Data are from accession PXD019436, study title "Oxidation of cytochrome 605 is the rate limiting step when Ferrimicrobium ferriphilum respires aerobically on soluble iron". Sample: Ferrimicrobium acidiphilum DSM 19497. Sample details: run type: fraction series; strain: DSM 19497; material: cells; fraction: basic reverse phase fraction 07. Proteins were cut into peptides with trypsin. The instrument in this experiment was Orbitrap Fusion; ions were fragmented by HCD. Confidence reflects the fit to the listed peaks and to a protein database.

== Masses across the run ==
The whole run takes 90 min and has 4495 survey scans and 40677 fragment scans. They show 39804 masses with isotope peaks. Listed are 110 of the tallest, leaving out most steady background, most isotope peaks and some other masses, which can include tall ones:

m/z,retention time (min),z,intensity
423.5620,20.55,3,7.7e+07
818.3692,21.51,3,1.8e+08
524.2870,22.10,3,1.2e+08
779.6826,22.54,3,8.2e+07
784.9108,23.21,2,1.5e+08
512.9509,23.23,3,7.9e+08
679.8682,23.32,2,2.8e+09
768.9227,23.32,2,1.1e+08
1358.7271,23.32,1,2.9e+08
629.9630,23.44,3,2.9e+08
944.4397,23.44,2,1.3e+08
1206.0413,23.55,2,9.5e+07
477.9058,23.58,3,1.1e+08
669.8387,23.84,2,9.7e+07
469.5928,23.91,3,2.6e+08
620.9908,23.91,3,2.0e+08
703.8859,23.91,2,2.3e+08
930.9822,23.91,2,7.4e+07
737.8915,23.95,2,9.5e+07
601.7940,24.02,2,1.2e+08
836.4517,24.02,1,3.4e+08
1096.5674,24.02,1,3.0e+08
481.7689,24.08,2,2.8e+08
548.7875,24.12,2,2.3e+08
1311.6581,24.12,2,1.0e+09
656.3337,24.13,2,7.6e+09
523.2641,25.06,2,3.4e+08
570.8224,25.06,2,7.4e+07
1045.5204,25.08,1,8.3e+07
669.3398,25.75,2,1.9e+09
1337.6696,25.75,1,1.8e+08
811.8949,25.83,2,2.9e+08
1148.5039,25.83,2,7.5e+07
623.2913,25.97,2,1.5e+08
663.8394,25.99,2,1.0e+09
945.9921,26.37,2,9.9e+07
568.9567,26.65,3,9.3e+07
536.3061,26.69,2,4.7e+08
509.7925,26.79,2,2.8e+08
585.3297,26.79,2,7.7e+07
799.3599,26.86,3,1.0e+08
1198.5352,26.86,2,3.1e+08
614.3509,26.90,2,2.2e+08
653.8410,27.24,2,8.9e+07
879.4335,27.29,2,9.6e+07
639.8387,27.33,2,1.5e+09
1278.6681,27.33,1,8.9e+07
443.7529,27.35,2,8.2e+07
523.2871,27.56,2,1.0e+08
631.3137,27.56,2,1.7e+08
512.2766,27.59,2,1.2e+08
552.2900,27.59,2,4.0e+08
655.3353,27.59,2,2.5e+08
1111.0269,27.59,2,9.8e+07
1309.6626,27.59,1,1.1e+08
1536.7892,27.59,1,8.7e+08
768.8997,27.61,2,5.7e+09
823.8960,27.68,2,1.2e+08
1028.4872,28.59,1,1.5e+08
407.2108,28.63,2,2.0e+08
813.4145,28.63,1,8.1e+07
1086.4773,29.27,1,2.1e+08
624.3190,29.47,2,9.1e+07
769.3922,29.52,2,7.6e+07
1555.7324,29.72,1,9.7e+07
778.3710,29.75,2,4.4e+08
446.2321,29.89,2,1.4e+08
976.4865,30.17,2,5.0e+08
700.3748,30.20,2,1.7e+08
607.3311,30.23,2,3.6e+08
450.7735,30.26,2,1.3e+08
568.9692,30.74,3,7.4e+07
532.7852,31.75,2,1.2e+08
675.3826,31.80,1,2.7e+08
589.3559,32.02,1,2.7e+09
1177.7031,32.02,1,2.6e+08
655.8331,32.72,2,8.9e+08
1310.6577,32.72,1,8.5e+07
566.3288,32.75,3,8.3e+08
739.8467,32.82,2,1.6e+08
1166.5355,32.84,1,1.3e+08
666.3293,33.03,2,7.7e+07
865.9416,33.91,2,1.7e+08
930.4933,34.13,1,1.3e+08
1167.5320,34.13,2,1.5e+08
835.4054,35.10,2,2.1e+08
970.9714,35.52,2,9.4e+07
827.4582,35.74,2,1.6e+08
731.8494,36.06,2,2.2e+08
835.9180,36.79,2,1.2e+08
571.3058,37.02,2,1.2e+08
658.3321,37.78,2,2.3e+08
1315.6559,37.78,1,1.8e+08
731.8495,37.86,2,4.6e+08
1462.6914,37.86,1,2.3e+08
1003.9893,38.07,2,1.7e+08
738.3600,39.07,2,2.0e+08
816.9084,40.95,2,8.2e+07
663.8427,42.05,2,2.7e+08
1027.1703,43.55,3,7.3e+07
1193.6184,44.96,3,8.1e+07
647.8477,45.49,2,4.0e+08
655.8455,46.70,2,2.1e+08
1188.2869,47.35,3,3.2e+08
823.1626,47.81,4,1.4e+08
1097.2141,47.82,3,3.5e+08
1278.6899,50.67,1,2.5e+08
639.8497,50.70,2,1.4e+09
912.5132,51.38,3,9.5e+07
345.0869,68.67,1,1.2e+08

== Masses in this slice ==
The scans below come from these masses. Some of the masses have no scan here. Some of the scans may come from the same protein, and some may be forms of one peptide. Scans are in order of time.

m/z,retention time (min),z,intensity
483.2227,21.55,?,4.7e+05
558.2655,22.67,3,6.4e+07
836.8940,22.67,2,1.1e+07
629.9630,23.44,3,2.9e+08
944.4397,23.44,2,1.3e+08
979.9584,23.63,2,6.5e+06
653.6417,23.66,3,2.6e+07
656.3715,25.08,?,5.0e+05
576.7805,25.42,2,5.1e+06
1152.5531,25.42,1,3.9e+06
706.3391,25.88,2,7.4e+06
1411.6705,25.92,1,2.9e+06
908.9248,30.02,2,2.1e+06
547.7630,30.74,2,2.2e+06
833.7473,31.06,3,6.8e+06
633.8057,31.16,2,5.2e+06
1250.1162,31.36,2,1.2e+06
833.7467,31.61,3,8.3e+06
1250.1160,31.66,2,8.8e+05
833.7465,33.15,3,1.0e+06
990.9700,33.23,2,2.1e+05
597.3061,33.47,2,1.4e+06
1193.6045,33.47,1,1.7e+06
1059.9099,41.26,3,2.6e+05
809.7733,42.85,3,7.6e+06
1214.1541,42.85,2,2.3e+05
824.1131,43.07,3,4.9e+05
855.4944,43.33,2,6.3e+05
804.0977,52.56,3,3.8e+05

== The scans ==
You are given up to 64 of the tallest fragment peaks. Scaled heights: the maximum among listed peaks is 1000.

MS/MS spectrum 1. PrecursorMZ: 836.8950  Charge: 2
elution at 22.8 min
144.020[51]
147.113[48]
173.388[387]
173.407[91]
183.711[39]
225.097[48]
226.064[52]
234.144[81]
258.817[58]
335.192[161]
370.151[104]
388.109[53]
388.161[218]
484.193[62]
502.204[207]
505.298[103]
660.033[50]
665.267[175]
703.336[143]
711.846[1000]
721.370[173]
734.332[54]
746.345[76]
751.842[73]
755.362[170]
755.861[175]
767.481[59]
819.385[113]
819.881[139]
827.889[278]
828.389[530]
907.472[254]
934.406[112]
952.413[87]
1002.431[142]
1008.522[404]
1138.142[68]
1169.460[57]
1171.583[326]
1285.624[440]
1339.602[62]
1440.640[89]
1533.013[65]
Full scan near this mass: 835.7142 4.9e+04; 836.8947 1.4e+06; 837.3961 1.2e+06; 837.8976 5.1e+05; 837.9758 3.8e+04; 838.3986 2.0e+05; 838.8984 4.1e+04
Peptide: YSHNYTSVSEGLTSK 99%
Protein: Leucine-specific-binding protein (livK, A0A0D8FQH3)
Ions assigned:
y1 147.113
y2 234.144
y3 335.192
y5 505.298
y7 721.370
y9 907.472
y10 1008.522
y11 1171.583
y12 1285.624
y13²⁺ 711.846
y14²⁺ 755.362
b3 388.161
b4 502.204
b5 665.267
b8 952.413
y13-NH3²⁺ 703.336
b3-H2O 370.151
b4-H2O 484.193
b8-H2O 934.406
precursor-H2O²⁺ 827.889
SH internal 225.097
y14²⁺ isotope 755.861
precursor-H2O²⁺ isotope 828.389

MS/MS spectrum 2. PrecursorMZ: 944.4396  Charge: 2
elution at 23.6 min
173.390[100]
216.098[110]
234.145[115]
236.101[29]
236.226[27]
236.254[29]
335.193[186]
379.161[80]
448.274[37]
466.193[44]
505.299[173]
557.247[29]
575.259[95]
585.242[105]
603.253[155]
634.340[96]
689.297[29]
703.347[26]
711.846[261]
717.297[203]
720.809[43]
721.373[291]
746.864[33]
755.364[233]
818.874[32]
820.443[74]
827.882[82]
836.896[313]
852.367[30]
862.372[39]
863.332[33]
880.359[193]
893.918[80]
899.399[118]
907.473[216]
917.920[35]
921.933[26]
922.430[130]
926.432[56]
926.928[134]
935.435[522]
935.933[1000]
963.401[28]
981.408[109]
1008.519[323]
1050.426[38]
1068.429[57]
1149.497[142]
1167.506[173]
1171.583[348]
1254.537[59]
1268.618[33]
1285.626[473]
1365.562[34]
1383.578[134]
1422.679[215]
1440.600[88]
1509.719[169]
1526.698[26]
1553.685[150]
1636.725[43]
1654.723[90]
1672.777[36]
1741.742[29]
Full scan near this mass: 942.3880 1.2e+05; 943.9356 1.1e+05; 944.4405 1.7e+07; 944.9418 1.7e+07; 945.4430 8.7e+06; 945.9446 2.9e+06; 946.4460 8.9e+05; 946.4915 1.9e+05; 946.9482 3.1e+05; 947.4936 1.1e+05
Relative to scan 1, the neutral mass is about 215.09 Da heavier. Recurring here: that scan's y5, y7, y9, y10, y11, y12, y13²⁺ and y14²⁺. Shifted by that mass: scan 1's b3 to 603.253 (b5 here), b4 to 717.297 (b6 here), b5 to 880.359 (b7 here), b8 to 1167.506 (b10 here).
Peptide: TNYSHNYTSVSEGLTSK 99%
Protein: Leucine-specific-binding protein (livK, A0A0D8FQH3)
Ions assigned:
y2 234.145
y3 335.193
y4 448.274
y5 505.299
y6 634.340
y7 721.373
y8 820.443
y9 907.473
y10 1008.519
y11 1171.583
y12 1285.626
y13 1422.679
y13²⁺ 711.846
y14 1509.719
y14²⁺ 755.364
y15 1672.777
y15²⁺ 836.896
y16²⁺ 893.918
b2 216.098
b3 379.161
b4 466.193
b5 603.253
b6 717.297
b7 880.359
b8 981.408
b9 1068.429
b10 1167.506
b11 1254.537
b12 1383.578
b13 1440.600
b13²⁺ 720.809
b14 1553.685
b15 1654.723
b5-H2O 585.242
b7-NH3 863.332
b8-H2O 963.401
b9-H2O 1050.426
b10-H2O 1149.497
b12-H2O 1365.562
b15-H2O 1636.725
b15-H2O²⁺ 818.874
b16-H2O²⁺ 862.372
a5 575.259
a6 689.297
a7 852.367
precursor-H2O²⁺ 935.435
precursor-NH3²⁺ 935.933

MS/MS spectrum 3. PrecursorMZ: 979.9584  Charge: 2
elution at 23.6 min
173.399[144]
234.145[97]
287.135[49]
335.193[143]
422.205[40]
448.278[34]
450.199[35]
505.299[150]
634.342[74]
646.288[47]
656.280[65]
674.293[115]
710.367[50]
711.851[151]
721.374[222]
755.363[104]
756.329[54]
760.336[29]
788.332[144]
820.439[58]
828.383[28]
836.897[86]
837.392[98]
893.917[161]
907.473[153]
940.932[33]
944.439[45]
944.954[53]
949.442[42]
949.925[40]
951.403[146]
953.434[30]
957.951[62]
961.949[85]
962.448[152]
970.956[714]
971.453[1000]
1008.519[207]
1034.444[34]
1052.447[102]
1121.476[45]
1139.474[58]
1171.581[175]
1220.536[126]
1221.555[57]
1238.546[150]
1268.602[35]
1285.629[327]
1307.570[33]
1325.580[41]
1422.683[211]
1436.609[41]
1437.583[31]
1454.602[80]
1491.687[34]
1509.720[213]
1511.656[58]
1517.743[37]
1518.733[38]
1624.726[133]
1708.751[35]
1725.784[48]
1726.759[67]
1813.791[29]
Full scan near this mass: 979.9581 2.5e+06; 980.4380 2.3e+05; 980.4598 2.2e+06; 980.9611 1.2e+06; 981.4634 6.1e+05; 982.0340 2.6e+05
Against scan 2, this peptide measures about 71.04 Da heavier. Recurring here: scan 2's y11, y12, y13, y13²⁺, y14, y14²⁺, y15²⁺ and y16²⁺. Shifted by that mass: scan 2's b2 to 287.135 (b3 here), b3 to 450.199 (b4 here), b5 to 674.293 (b6 here), b6 to 788.332 (b7 here), b7 to 951.403 (b8 here).
Peptide: ATNYSHNYTSVSEGLTSK 99%
Protein: Leucine-specific-binding protein (livK, A0A0D8FQH3)
Ions assigned:
y2 234.145
y3 335.193
y4 448.278
y5 505.299
y6 634.342
y7 721.374
y8 820.439
y9 907.473
y10 1008.519
y11 1171.581
y12 1285.629
y13 1422.683
y13²⁺ 711.851
y14 1509.720
y14²⁺ 755.363
y15²⁺ 836.897
y16²⁺ 893.917
y17²⁺ 944.439
b3 287.135
b4 450.199
b6 674.293
b7 788.332
b8 951.403
b9 1052.447
b10 1139.474
b11 1238.546
b12 1325.580
b14 1511.656
b14²⁺ 756.329
b15 1624.726
b16 1725.784
y12-NH3 1268.602
y15-NH3²⁺ 828.383
b6-H2O 656.280
b9-H2O 1034.444
b10-H2O 1121.476
b11-H2O 1220.536
b12-H2O 1307.570
b13-H2O 1436.609
b13-NH3 1437.583
b16-NH3 1708.751
a4 422.205
a7 760.336
precursor-H2O²⁺ 970.956
precursor-NH3²⁺ 971.453
y15²⁺ isotope 837.392

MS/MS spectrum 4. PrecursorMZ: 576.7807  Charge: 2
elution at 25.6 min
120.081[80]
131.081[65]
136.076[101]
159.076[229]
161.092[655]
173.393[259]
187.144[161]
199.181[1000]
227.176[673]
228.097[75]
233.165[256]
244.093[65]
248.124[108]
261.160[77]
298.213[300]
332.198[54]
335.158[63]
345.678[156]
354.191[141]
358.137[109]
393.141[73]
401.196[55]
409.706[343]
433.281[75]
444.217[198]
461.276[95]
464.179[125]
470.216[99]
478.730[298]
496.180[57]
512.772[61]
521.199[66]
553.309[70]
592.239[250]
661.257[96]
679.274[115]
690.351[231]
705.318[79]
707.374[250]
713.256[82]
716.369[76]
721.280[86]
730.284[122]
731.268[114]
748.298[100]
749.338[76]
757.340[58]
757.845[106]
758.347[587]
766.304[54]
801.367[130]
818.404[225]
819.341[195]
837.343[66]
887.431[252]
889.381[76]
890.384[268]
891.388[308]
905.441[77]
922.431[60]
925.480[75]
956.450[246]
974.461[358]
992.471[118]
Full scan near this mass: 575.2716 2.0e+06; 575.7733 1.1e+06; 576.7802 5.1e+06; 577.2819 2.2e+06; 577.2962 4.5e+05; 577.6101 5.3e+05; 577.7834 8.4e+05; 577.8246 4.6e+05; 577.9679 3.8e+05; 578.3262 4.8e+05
Peptide: LIAYNDQSSAA 99%
Protein: Leucine-specific-binding protein (livK, A0A0D8FQH3)
Ions assigned:
y2 161.092
y3 248.124
y4 335.158
b2 227.176
b3 298.213
b4 461.276
b6 690.351
b7 818.404
b8 905.441
b9 992.471
y8-H2O 837.343
b8-H2O 887.431
b9-H2O 974.461
a2 199.181
a4 433.281
NDQ internal 358.137
YND internal 393.141
AYND internal 464.179
YNDQ internal 521.199
imm Y 136.076

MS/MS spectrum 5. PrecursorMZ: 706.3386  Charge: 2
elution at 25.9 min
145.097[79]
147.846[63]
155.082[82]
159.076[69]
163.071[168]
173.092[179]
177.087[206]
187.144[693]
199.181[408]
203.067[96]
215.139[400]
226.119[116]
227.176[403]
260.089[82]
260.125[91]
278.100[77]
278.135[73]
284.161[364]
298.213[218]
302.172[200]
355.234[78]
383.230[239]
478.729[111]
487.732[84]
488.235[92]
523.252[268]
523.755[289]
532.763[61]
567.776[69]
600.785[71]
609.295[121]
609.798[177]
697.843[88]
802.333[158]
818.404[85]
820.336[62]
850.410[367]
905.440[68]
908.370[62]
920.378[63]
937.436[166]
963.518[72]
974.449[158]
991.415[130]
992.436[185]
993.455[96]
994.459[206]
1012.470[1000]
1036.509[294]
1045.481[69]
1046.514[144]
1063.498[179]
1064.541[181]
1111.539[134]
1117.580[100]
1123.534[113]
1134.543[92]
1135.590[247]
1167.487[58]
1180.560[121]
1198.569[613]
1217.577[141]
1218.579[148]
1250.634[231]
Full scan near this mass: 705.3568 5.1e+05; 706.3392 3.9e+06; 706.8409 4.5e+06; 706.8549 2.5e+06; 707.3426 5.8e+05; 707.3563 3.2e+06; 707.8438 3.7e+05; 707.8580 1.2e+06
Compared with scan 4, the neutral mass is about 259.12 Da heavier. Recurring here: that scan's b2, b3, b7 and b8.
Peptide: LIAYNDQSSAATAS 99%
Protein: Leucine-specific-binding protein (livK, A0A0D8FQH3)
Ions assigned:
y2 177.087
y3 278.135
b2 227.176
b3 298.213
b7 818.404
b8 905.440
b10 1063.498
b11 1134.543
y2-H2O 159.076
y3-H2O 260.125
y9-NH3 820.336
y12-H2O 1167.487
b12-H2O 1217.577
a2 199.181
b12-H2O isotope 1218.579

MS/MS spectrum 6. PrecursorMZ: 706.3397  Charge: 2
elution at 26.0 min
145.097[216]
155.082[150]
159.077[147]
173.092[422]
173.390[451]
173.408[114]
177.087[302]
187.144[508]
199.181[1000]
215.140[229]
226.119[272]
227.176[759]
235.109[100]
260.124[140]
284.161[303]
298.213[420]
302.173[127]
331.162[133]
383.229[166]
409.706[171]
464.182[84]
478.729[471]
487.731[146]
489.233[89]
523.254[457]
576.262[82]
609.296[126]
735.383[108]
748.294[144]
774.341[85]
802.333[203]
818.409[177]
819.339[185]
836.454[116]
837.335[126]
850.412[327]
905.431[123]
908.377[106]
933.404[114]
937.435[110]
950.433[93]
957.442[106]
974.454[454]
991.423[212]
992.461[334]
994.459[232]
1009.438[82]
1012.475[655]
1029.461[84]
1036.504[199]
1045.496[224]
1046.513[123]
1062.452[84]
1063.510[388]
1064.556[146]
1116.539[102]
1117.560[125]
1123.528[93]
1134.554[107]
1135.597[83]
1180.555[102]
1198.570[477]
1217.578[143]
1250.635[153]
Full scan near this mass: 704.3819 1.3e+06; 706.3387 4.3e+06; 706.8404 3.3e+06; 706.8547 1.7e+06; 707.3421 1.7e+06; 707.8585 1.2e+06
Same precursor as scan 5 and at about the same time. Recurring here: that scan's b2, b3, b7, b8, b10, b11 and y2.
Peptide: LIAYNDQSSAATAS 99%
Protein: Leucine-specific-binding protein (livK, A0A0D8FQH3)
Ions assigned:
y2 177.087
b2 227.176
b3 298.213
b7 818.409
b8 905.431
b9 992.461
b10 1063.510
b11 1134.554
y2-H2O 159.077
y3-H2O 260.124
y4-H2O 331.162
y6-H2O 489.233
y7-H2O 576.262
y9-H2O 819.339
y10-H2O 933.404
b9-H2O 974.454
b10-H2O 1045.496
b11-H2O 1116.539
b12-H2O 1217.578
a2 199.181
AYND internal 464.182

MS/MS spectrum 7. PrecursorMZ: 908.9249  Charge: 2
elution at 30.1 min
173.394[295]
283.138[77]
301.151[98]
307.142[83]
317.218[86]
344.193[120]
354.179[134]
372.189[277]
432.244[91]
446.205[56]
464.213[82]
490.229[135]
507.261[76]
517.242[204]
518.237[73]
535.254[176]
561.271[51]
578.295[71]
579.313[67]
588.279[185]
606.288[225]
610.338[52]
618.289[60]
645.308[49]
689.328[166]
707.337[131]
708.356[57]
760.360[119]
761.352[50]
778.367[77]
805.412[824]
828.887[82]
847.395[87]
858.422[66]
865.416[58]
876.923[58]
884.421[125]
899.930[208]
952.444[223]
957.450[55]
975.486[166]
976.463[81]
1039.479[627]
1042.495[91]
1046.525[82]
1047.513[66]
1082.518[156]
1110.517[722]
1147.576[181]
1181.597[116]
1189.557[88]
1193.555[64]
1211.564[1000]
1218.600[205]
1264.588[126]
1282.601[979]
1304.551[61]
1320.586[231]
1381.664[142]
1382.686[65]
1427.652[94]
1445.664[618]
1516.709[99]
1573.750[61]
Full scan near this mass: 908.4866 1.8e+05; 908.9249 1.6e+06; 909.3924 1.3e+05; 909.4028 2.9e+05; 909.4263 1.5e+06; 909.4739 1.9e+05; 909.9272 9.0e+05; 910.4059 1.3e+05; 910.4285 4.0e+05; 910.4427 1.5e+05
Peptide: AATGAYATASM(+15.99)PEFDGLK 99%
Protein: Leucine-specific-binding protein (livK, A0A0D8FQH3)
Ions assigned:
y3 317.218
y4 432.244
y5 579.313
y6 708.356
y7 805.412
y8 952.444
y9 1039.479
y10 1110.517
y11 1211.564
y12 1282.601
y13 1445.664
y14 1516.709
b4 301.151
b5 372.189
b6 535.254
b7 606.288
b8 707.337
b9 778.367
b10 865.416
y9-CH4SO 975.486
y10-CH4SO 1046.525
y11-H2O 1193.555
y12-CH4SO 1218.600
y12-H2O 1264.588
y13-CH4SO 1381.664
y13-H2O 1427.652
y16-H2O²⁺ 828.887
b4-H2O 283.138
b5-H2O 354.179
b6-H2O 517.242
b7-H2O 588.279
b8-H2O 689.328
b9-H2O 760.360
b10-H2O 847.395
a5 344.193
a6 507.261
a7 578.295
precursor-CH4SO²⁺ 876.923
precursor-H2O²⁺ 899.930

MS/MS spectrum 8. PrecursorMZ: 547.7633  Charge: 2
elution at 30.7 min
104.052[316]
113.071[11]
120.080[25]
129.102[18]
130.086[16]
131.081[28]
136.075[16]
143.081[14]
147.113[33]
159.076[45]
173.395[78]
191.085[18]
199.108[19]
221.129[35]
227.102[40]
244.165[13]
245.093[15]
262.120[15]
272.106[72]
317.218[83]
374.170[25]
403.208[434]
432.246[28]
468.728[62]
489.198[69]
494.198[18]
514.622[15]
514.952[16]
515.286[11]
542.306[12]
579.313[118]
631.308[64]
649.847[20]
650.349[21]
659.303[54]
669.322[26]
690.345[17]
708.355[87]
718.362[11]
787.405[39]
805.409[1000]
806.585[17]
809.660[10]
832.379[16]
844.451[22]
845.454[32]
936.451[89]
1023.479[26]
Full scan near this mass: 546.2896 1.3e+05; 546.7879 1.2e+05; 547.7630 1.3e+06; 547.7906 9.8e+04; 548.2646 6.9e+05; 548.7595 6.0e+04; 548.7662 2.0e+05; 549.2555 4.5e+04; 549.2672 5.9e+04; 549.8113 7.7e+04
Against scan 7, this peptide measures about 722.32 Da lighter. Recurring here: that scan's y3, y4, y5, y6 and y7.
Peptide: ASMPEFDGLK 99%
Protein: Leucine-specific-binding protein (livK, A0A0D8FQH3)
Ions assigned:
y1 147.113
y3 317.218
y4 432.246
y5 579.313
y6 708.355
y7 805.409
y7²⁺ 403.208
y8 936.451
y8²⁺ 468.728
y9 1023.479
b2 159.076
y1-H2O 129.102
y1-NH3 130.086
y6-H2O 690.345
y7-H2O 787.405
b3-H2O 272.106
a2 131.081
a3 262.120
PE-CO internal 199.108
PE internal 227.102
PEF internal 374.170
PEFD internal 489.198
PEFDGL internal 659.303
imm M 104.052
imm F 120.080

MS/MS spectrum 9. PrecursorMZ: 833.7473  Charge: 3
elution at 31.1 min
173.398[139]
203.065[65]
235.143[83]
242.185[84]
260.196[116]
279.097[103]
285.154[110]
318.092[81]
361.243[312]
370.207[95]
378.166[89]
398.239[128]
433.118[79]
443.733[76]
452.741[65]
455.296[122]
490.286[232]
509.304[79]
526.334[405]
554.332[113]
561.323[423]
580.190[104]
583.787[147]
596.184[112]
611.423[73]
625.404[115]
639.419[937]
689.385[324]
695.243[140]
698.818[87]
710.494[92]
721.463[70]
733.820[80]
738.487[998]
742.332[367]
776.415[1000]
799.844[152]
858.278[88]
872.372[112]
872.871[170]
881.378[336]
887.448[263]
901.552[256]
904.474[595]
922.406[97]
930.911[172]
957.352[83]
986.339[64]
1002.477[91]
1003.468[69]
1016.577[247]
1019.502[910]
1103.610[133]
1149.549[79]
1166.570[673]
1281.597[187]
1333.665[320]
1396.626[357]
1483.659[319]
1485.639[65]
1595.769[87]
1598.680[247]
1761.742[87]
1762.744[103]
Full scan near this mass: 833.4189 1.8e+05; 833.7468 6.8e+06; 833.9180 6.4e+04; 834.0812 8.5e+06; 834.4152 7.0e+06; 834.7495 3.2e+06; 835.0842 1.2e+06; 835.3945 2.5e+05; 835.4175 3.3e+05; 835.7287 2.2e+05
Peptide: IKNVAIVYDSN(+0.98)DFDQSQAETLK 99%
Protein: Leucine-specific-binding protein (livK, A0A0D8FQH3)
Ions assigned:
y2 260.196
y3 361.243
y4 490.286
y5 561.323
y6 689.385
y7 776.415
y8 904.474
y8²⁺ 452.741
y9 1019.502
y10 1166.570
y10²⁺ 583.787
y11 1281.597
y12 1396.626
y12²⁺ 698.818
y13 1483.659
y13²⁺ 742.332
y14 1598.680
y14²⁺ 799.844
y15 1761.742
y15²⁺ 881.378
y16²⁺ 930.911
b2 242.185
b4 455.296
b5 526.334
b6 639.419
b7 738.487
b8 901.552
b9 1016.577
b10 1103.610
b12 1333.665
b14 1595.769
y8-NH3 887.448
y8-H2O²⁺ 443.733
y9-NH3 1002.477
y10-NH3 1149.549
y13-NH3²⁺ 733.820
y15-H2O²⁺ 872.372
y15-NH3²⁺ 872.871
y16-NH3²⁺ 922.406
b5-NH3 509.304
b7-NH3 721.463
a6 611.423
a7 710.494
DS internal 203.065
YD internal 279.097
NVA internal 285.154
DSN(+0.98) internal 318.092
VYD internal 378.166
NVAI internal 398.239
DSN(+0.98)D internal 433.118
y15 isotope 1762.744

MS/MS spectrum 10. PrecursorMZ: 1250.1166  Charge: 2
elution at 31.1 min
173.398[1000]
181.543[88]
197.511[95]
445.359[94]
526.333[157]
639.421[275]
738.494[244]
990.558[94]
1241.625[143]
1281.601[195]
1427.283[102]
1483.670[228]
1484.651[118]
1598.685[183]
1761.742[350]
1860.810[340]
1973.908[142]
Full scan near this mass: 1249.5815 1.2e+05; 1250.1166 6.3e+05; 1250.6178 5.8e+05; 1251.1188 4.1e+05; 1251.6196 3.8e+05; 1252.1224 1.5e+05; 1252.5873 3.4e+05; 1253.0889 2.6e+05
Same neutral mass as scan 9, at another charge and at about the same time. The peaks in common include scan 9's b5, b6, b7, y11, y13, y14 and y15.
Peptide: IKNVAIVYDSN(+0.98)DFDQSQAETLK 80%; other 20%
Protein: Leucine-specific-binding protein (livK, A0A0D8FQH3), if the peptide is right
Ions assigned:
y11 1281.601
y13 1483.670
y14 1598.685
y15 1761.742
y16 1860.810
y17 1973.908
b5 526.333
b6 639.421
b7 738.494
precursor-NH3²⁺ 1241.625

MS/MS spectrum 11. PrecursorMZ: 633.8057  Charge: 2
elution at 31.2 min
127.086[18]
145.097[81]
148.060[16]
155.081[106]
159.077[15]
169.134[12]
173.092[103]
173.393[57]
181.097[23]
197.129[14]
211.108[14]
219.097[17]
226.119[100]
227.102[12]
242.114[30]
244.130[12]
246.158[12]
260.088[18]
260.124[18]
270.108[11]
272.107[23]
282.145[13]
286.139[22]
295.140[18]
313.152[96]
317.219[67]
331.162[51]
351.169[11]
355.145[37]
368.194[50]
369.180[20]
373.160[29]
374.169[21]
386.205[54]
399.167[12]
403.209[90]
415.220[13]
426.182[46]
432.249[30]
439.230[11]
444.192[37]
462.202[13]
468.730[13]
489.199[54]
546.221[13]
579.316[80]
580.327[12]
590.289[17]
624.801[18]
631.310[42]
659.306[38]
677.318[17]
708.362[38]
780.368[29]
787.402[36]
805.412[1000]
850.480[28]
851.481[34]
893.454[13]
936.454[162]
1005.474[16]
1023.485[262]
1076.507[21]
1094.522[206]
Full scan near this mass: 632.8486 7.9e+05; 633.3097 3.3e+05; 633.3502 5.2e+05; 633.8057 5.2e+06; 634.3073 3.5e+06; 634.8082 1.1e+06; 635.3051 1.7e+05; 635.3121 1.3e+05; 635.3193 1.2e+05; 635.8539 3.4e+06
Compared with scan 8, this peptide measures about 172.08 Da heavier. The peaks in common include scan 8's y4, y5, y6, y7, y7²⁺, y8, y8²⁺ and y9. Moved by the same mass: that scan's b2 to 331.162 (b4 here).
Peptide: ATASMPEFDGLK 99%
Protein: Leucine-specific-binding protein (livK, A0A0D8FQH3)
Ions assigned:
y3 317.219
y4 432.249
y5 579.316
y6 708.362
y7 805.412
y7²⁺ 403.209
y8 936.454
y8²⁺ 468.730
y9 1023.485
y10 1094.522
b2 173.092
b3 244.130
b4 331.162
b5 462.202
y4-NH3 415.220
y7-H2O 787.402
y9-H2O 1005.474
y10-H2O 1076.507
b2-H2O 155.081
b3-H2O 226.119
b4-H2O 313.152
b5-H2O 444.192
a2 145.097
precursor-H2O²⁺ 624.801
AS internal 159.077
PE internal 227.102
TAS-H2O internal 242.114
TAS internal 260.124
DGL internal 286.139
PEF internal 374.169
PEFD internal 489.199
PEFDG internal 546.221
PEFDGL internal 659.306

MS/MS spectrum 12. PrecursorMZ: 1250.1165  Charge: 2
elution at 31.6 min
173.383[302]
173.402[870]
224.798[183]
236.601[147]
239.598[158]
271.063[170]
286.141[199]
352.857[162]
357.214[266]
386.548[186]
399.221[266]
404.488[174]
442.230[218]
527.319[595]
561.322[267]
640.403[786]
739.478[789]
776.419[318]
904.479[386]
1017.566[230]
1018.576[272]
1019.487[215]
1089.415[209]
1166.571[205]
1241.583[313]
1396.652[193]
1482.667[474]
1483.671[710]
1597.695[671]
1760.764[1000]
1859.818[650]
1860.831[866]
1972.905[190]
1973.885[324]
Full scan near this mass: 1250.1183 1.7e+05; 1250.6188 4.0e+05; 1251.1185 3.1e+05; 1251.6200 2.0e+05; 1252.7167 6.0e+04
Same neutral mass as scan 9, at another charge. A modification may sit on another residue here, which would move the fragments between the two sites. Recurring here: that scan's y5, y7, y8, y9 and y10.
Peptide: IKN(+0.98)VAIVYDSNDFDQSQAETLK 90%
Protein: Leucine-specific-binding protein (livK, A0A0D8FQH3)
Ions assigned:
y5 561.322
y7 776.419
y8 904.479
y9 1019.487
y10 1166.571
y13 1482.667
y14 1597.695
y15 1760.764
y16 1859.818
y17 1972.905
b3 357.214
b5 527.319
b6 640.403
b7 739.478
b9 1017.566
precursor-NH3²⁺ 1241.583
N(+0.98)VA internal 286.141
N(+0.98)VAI internal 399.221
b9 isotope 1018.576
y13 isotope 1483.671
y16 isotope 1860.831

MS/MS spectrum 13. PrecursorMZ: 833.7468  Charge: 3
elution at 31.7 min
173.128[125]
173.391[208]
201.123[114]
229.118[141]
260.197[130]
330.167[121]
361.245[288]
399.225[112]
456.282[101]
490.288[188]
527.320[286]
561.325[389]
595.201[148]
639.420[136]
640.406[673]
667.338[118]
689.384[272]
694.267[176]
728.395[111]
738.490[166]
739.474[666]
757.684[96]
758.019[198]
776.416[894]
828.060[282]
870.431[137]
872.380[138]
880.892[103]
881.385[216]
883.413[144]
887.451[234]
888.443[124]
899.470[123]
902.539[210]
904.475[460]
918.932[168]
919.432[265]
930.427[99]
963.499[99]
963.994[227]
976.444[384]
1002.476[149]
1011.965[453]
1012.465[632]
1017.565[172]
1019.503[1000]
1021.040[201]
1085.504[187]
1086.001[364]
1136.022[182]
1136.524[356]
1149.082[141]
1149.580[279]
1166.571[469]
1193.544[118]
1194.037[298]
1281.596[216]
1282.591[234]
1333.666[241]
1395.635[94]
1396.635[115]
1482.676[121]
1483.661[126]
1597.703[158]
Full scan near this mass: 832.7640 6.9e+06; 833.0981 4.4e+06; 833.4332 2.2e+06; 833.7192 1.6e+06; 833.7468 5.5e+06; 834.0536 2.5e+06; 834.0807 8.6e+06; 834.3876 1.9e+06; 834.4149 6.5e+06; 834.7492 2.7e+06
Same neutral mass as scan 12, at another charge and at about the same time. Shared peaks include that scan's b9, y5, y7, y8, y9, y10, y13 and y14.
Peptide: IKN(+0.98)VAIVYDSNDFDQSQAETLK 95%
Protein: Leucine-specific-binding protein (livK, A0A0D8FQH3)
Ions assigned:
y2 260.197
y3 361.245
y4 490.288
y5 561.325
y6 689.384
y7 776.416
y8 904.475
y9 1019.503
y10 1166.571
y11 1281.596
y12 1395.635
y13 1482.676
y14 1597.703
y15²⁺ 880.892
y16²⁺ 930.427
b4 456.282
b5 527.320
b6 640.406
b7 739.474
b8 902.539
b9 1017.565
b12 1333.666
b12²⁺ 667.338
y8-NH3 887.451
y9-NH3 1002.476
y15-NH3²⁺ 872.380
N(+0.98)VAI internal 399.225
y11 isotope 1282.591
y12 isotope 1396.635

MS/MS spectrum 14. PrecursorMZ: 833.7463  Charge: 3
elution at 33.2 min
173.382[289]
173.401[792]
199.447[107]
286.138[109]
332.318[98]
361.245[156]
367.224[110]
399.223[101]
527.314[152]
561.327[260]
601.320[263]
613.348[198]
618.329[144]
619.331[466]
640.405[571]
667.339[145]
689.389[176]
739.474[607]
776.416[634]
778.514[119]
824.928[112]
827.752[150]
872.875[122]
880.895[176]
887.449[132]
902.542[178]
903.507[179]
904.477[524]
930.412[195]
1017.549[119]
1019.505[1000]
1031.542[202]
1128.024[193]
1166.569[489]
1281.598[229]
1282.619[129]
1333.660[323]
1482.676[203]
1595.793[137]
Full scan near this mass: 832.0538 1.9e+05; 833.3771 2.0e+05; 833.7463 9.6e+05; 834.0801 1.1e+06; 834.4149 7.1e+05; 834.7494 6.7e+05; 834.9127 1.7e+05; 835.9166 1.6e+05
Same neutral mass as scan 12, at another charge, but 2 min later. The peaks in common include scan 12's b6, b7, y5, y7, y8, y9, y10 and y13.
Peptide: IKN(+0.98)VAIVYDSNDFDQSQAETLK 95%
Protein: Leucine-specific-binding protein (livK, A0A0D8FQH3)
Ions assigned:
y3 361.245
y5 561.327
y6 689.389
y7 776.416
y8 904.477
y9 1019.505
y10 1166.569
y11 1281.598
y13 1482.676
y15²⁺ 880.895
y16²⁺ 930.412
b5 527.314
b6 640.405
b7 739.474
b8 902.542
b12 1333.660
b12²⁺ 667.339
y8-NH3 887.449
b11-NH3²⁺ 601.320
precursor-H2O³⁺ 827.752
N(+0.98)VAI internal 399.223

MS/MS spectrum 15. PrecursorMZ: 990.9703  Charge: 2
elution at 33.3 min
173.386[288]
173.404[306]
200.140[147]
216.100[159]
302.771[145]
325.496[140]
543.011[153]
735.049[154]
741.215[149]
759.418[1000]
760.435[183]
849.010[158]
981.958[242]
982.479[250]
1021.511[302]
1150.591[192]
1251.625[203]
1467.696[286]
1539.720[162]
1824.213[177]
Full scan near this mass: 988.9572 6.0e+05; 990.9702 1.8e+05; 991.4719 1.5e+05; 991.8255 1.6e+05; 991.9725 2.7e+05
Peptide: QVSQADTTEFDPSGVMIR 60%; other 40%
Protein: Electron transfer flavoprotein small subunit (acrB, A0A0D8FYD4), if the peptide is right
Ions assigned:
y7 759.418
y9 1021.511
y11 1251.625
y13 1467.696
a2 200.140
precursor-H2O²⁺ 981.958
SQ internal 216.100

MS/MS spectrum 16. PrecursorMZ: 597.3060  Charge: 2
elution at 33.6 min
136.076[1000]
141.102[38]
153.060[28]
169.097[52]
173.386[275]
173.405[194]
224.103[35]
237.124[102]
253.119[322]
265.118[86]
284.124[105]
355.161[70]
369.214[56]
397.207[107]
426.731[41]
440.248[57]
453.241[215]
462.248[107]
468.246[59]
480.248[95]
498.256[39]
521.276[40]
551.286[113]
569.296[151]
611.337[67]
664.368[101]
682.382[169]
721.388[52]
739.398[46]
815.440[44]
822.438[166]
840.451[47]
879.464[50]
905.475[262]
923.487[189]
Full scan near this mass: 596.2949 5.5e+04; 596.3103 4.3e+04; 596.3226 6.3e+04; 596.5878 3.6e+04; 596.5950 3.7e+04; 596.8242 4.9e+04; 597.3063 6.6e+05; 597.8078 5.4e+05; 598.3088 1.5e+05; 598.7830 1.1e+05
Peptide: APADITIGTTYA 99%
Protein: Leucine-specific-binding protein (livK, A0A0D8FQH3)
Ions assigned:
y2 253.119
b2 169.097
b4 355.161
b5 468.246
b6 569.296
b7 682.382
b8 739.398
b9 840.451
b6-H2O 551.286
b7-H2O 664.368
b8-H2O 721.388
b9-H2O 822.438
b10-H2O 923.487
a2 141.102
a5 440.248
TY-CO internal 237.124
TY internal 265.118
PAD internal 284.124
PADI internal 397.207
PADIT internal 498.256
PADITI internal 611.337
imm Y 136.076

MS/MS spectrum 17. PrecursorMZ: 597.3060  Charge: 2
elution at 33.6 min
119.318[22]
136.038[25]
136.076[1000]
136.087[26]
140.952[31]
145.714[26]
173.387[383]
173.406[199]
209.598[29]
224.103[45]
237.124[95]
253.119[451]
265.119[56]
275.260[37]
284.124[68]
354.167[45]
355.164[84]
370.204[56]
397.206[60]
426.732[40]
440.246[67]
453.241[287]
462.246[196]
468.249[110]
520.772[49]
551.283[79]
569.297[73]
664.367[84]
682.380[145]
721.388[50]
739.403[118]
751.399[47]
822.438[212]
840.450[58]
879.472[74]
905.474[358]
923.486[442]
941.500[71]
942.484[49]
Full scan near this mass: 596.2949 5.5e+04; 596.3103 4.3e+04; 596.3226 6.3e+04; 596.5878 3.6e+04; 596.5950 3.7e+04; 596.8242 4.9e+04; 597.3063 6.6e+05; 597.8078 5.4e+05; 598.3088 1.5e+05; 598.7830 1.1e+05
The same precursor as scan 16 and at about the same time. The peaks in common include that scan's b4, b5, b6, b7, b8, b9 and y2.
Peptide: APADITIGTTYA 99%
Protein: Leucine-specific-binding protein (livK, A0A0D8FQH3)
Ions assigned:
y2 253.119
y3 354.167
b4 355.164
b5 468.249
b6 569.297
b7 682.380
b8 739.403
b9 840.450
b10 941.500
b6-H2O 551.283
b7-H2O 664.367
b8-H2O 721.388
b9-H2O 822.438
b10-H2O 923.486
TY-CO internal 237.124
TY internal 265.119
PAD internal 284.124
imm Y 136.076

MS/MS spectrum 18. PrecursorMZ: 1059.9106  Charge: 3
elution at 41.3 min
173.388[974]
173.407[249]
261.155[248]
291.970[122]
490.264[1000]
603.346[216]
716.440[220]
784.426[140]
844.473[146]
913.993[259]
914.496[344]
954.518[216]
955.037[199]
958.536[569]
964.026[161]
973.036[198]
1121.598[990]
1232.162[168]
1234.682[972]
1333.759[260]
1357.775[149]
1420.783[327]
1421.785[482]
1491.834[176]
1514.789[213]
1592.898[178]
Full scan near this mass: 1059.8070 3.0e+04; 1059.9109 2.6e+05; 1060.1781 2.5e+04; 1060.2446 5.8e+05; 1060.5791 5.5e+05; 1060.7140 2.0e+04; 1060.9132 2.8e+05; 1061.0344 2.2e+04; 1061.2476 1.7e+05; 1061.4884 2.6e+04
Peptide: IPLKLIAYNDQSSAATASVLYNQLITQNK 90%
Protein: Leucine-specific-binding protein (livK, A0A0D8FQH3)
Ions assigned:
y2 261.155
y4 490.264
y5 603.346
y6 716.440
y7 844.473
y8 958.536
y9 1121.598
y10 1234.682
y11 1333.759
y12 1420.783
y13 1491.834
b15-H2O²⁺ 784.426
b18-H2O²⁺ 913.993
b18-NH3²⁺ 914.496
b19-NH3²⁺ 964.026
y12 isotope 1421.785

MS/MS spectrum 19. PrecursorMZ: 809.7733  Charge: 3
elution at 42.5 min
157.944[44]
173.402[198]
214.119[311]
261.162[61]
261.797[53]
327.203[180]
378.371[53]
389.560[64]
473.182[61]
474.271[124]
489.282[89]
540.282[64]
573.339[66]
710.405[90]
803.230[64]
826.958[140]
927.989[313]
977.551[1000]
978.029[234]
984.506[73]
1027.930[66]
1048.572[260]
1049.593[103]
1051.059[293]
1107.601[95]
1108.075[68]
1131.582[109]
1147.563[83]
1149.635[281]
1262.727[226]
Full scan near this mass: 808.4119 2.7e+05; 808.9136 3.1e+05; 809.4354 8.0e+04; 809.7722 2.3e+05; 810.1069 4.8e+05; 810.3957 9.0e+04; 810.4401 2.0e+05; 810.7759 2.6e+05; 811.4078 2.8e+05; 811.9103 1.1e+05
Peptide: VNIFVSDFGSVLTAPAVAVGQAHK 90%
Protein: Leucine-specific-binding protein (livK, A0A0D8FQH3)
Ions assigned:
y10 977.551
y10²⁺ 489.282
y12 1149.635
y13 1262.727
y17²⁺ 826.958
y19²⁺ 927.989
y21²⁺ 1051.059
y22²⁺ 1107.601
b2 214.119
b3 327.203
b4 474.271
b5 573.339
IF internal 261.162

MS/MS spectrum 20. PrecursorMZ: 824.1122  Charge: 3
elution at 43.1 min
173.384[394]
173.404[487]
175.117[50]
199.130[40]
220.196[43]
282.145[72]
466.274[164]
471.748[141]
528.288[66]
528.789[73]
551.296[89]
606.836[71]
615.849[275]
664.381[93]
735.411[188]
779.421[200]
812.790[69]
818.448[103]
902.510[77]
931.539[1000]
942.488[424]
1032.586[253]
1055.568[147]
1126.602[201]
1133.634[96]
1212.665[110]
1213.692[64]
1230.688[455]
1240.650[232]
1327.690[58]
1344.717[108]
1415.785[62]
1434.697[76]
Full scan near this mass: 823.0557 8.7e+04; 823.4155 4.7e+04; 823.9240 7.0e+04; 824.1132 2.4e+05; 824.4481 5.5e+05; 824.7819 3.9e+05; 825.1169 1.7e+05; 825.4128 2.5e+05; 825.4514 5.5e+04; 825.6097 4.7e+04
Peptide: AHGLTWLYLANPTTPVALTFQR 99%
Protein: Transport permease protein (tagG, A0A0D8FUZ5)
Ions assigned:
y1 175.117
y4 551.296
y5 664.381
y6 735.411
y8 931.539
y8²⁺ 466.274
y9 1032.586
y10 1133.634
y11 1230.688
y11²⁺ 615.849
y12 1344.717
y13 1415.785
b7 779.421
b8 942.488
b8²⁺ 471.748
b9 1055.568
b9²⁺ 528.288
b10 1126.602
b11 1240.650
y11-H2O 1212.665
y11-H2O²⁺ 606.836
y12-NH3 1327.690
precursor-NH3³⁺ 818.448
b9²⁺ isotope 528.789

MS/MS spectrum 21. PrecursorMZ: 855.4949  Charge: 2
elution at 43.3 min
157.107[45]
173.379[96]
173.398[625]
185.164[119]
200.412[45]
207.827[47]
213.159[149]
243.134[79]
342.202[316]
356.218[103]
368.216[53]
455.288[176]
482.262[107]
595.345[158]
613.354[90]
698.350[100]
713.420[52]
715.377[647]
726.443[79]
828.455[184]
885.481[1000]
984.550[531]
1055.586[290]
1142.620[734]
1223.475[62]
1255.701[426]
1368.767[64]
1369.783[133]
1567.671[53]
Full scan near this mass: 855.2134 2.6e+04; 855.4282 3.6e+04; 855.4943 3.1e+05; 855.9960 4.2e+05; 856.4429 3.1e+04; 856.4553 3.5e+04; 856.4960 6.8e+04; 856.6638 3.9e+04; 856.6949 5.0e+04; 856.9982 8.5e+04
Peptide: VLEILSAVGLPLNSER 99%
Protein: Oligopeptide transport ATP-binding protein OppF (oppF1, A0A0D8FR66)
Ions assigned:
y6 715.377
y7 828.455
y8 885.481
y9 984.550
y10 1055.586
y11 1142.620
y12 1255.701
b2 213.159
b3 342.202
b4 455.288
b7 726.443
y1-H2O 157.107
y6-NH3 698.350
a2 185.164
LE internal 243.134
LEI internal 356.218

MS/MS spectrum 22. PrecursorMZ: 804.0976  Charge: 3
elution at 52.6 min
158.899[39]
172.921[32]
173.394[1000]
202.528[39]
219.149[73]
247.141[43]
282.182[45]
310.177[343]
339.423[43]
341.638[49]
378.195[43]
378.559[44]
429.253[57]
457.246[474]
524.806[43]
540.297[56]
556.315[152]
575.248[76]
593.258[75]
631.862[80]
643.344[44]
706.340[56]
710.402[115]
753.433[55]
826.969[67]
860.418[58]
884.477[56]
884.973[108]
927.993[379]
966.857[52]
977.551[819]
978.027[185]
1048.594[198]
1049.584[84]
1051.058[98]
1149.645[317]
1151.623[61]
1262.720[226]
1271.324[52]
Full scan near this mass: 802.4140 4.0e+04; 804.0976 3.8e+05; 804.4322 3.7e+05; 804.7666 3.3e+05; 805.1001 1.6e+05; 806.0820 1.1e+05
Compared with scan 19, the neutral mass is about 17.03 Da lighter. The peaks in common include that scan's y10, y12, y13, y17²⁺, y19²⁺ and y21²⁺. Shifted by that mass: that scan's b3 to 310.177, b4 to 457.246, b5 to 556.315.
Peptide: VN(-17.03)IFVSDFGSVLTAPAVAVGQAHK 70%; other 30%
Protein: Leucine-specific-binding protein (livK, A0A0D8FQH3), if the peptide is right
Ions assigned:
y5 540.297
y7 710.402
y10 977.551
y11 1048.594
y11²⁺ 524.806
y12 1149.645
y13 1262.720
y13²⁺ 631.862
y16²⁺ 753.433
y17²⁺ 826.969
y18²⁺ 884.477
y19²⁺ 927.993
y21²⁺ 1051.058
b3 310.177
b4 457.246
b5 556.315
b6 643.344
a3 282.182
a4 429.253
y18²⁺ isotope 884.973

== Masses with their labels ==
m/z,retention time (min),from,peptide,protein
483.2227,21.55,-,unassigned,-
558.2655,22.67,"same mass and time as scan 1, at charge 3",YSHNYTSVSEGLTSK,livK
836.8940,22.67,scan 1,YSHNYTSVSEGLTSK,livK
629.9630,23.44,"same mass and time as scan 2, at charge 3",TNYSHNYTSVSEGLTSK,livK
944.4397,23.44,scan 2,TNYSHNYTSVSEGLTSK,livK
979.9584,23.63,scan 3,ATNYSHNYTSVSEGLTSK,livK
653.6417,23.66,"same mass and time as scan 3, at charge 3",ATNYSHNYTSVSEGLTSK,livK
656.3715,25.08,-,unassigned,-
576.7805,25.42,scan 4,LIAYNDQSSAA,livK
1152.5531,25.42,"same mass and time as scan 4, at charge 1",LIAYNDQSSAA,livK
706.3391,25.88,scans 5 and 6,LIAYNDQSSAATAS,livK
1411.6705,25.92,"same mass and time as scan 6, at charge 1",LIAYNDQSSAATAS,livK
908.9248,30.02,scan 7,AATGAYATASM(+15.99)PEFDGLK,livK
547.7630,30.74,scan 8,ASMPEFDGLK,livK
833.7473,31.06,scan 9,IKNVAIVYDSN(+0.98)DFDQSQAETLK,livK
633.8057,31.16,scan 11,ATASMPEFDGLK,livK
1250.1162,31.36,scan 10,IKNVAIVYDSN(+0.98)DFDQSQAETLK (uncertain),"livK, if the peptide is right"
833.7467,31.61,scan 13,IKN(+0.98)VAIVYDSNDFDQSQAETLK,livK
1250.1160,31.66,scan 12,IKN(+0.98)VAIVYDSNDFDQSQAETLK,livK
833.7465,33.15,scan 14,IKN(+0.98)VAIVYDSNDFDQSQAETLK,livK
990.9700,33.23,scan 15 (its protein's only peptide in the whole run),QVSQADTTEFDPSGVMIR (uncertain),"acrB, if the peptide is right (rests on one peptide)"
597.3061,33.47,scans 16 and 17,APADITIGTTYA,livK
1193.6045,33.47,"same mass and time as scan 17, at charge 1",APADITIGTTYA,livK
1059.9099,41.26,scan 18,IPLKLIAYNDQSSAATASVLYNQLITQNK,livK
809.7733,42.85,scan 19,VNIFVSDFGSVLTAPAVAVGQAHK,livK
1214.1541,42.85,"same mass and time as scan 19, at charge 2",VNIFVSDFGSVLTAPAVAVGQAHK,livK
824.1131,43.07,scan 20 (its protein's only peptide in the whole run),AHGLTWLYLANPTTPVALTFQR,tagG (rests on one peptide)
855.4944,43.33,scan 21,VLEILSAVGLPLNSER,oppF1
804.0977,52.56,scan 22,VN(-17.03)IFVSDFGSVLTAPAVAVGQAHK (uncertain),"livK, if the peptide is right"

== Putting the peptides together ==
- Scans 1, 2, 3, 4, 5, 6, 7, 8, 9, 11, 12, 13, 14, 16, 17, 18 and 19: 12 peptides of Leucine-specific-binding protein (livK, A0A0D8FQH3). These scans cover residues 39-67, 88-140, 185-206 and 298-315 of its 421 residues. Scans 10 and 22 may belong here too.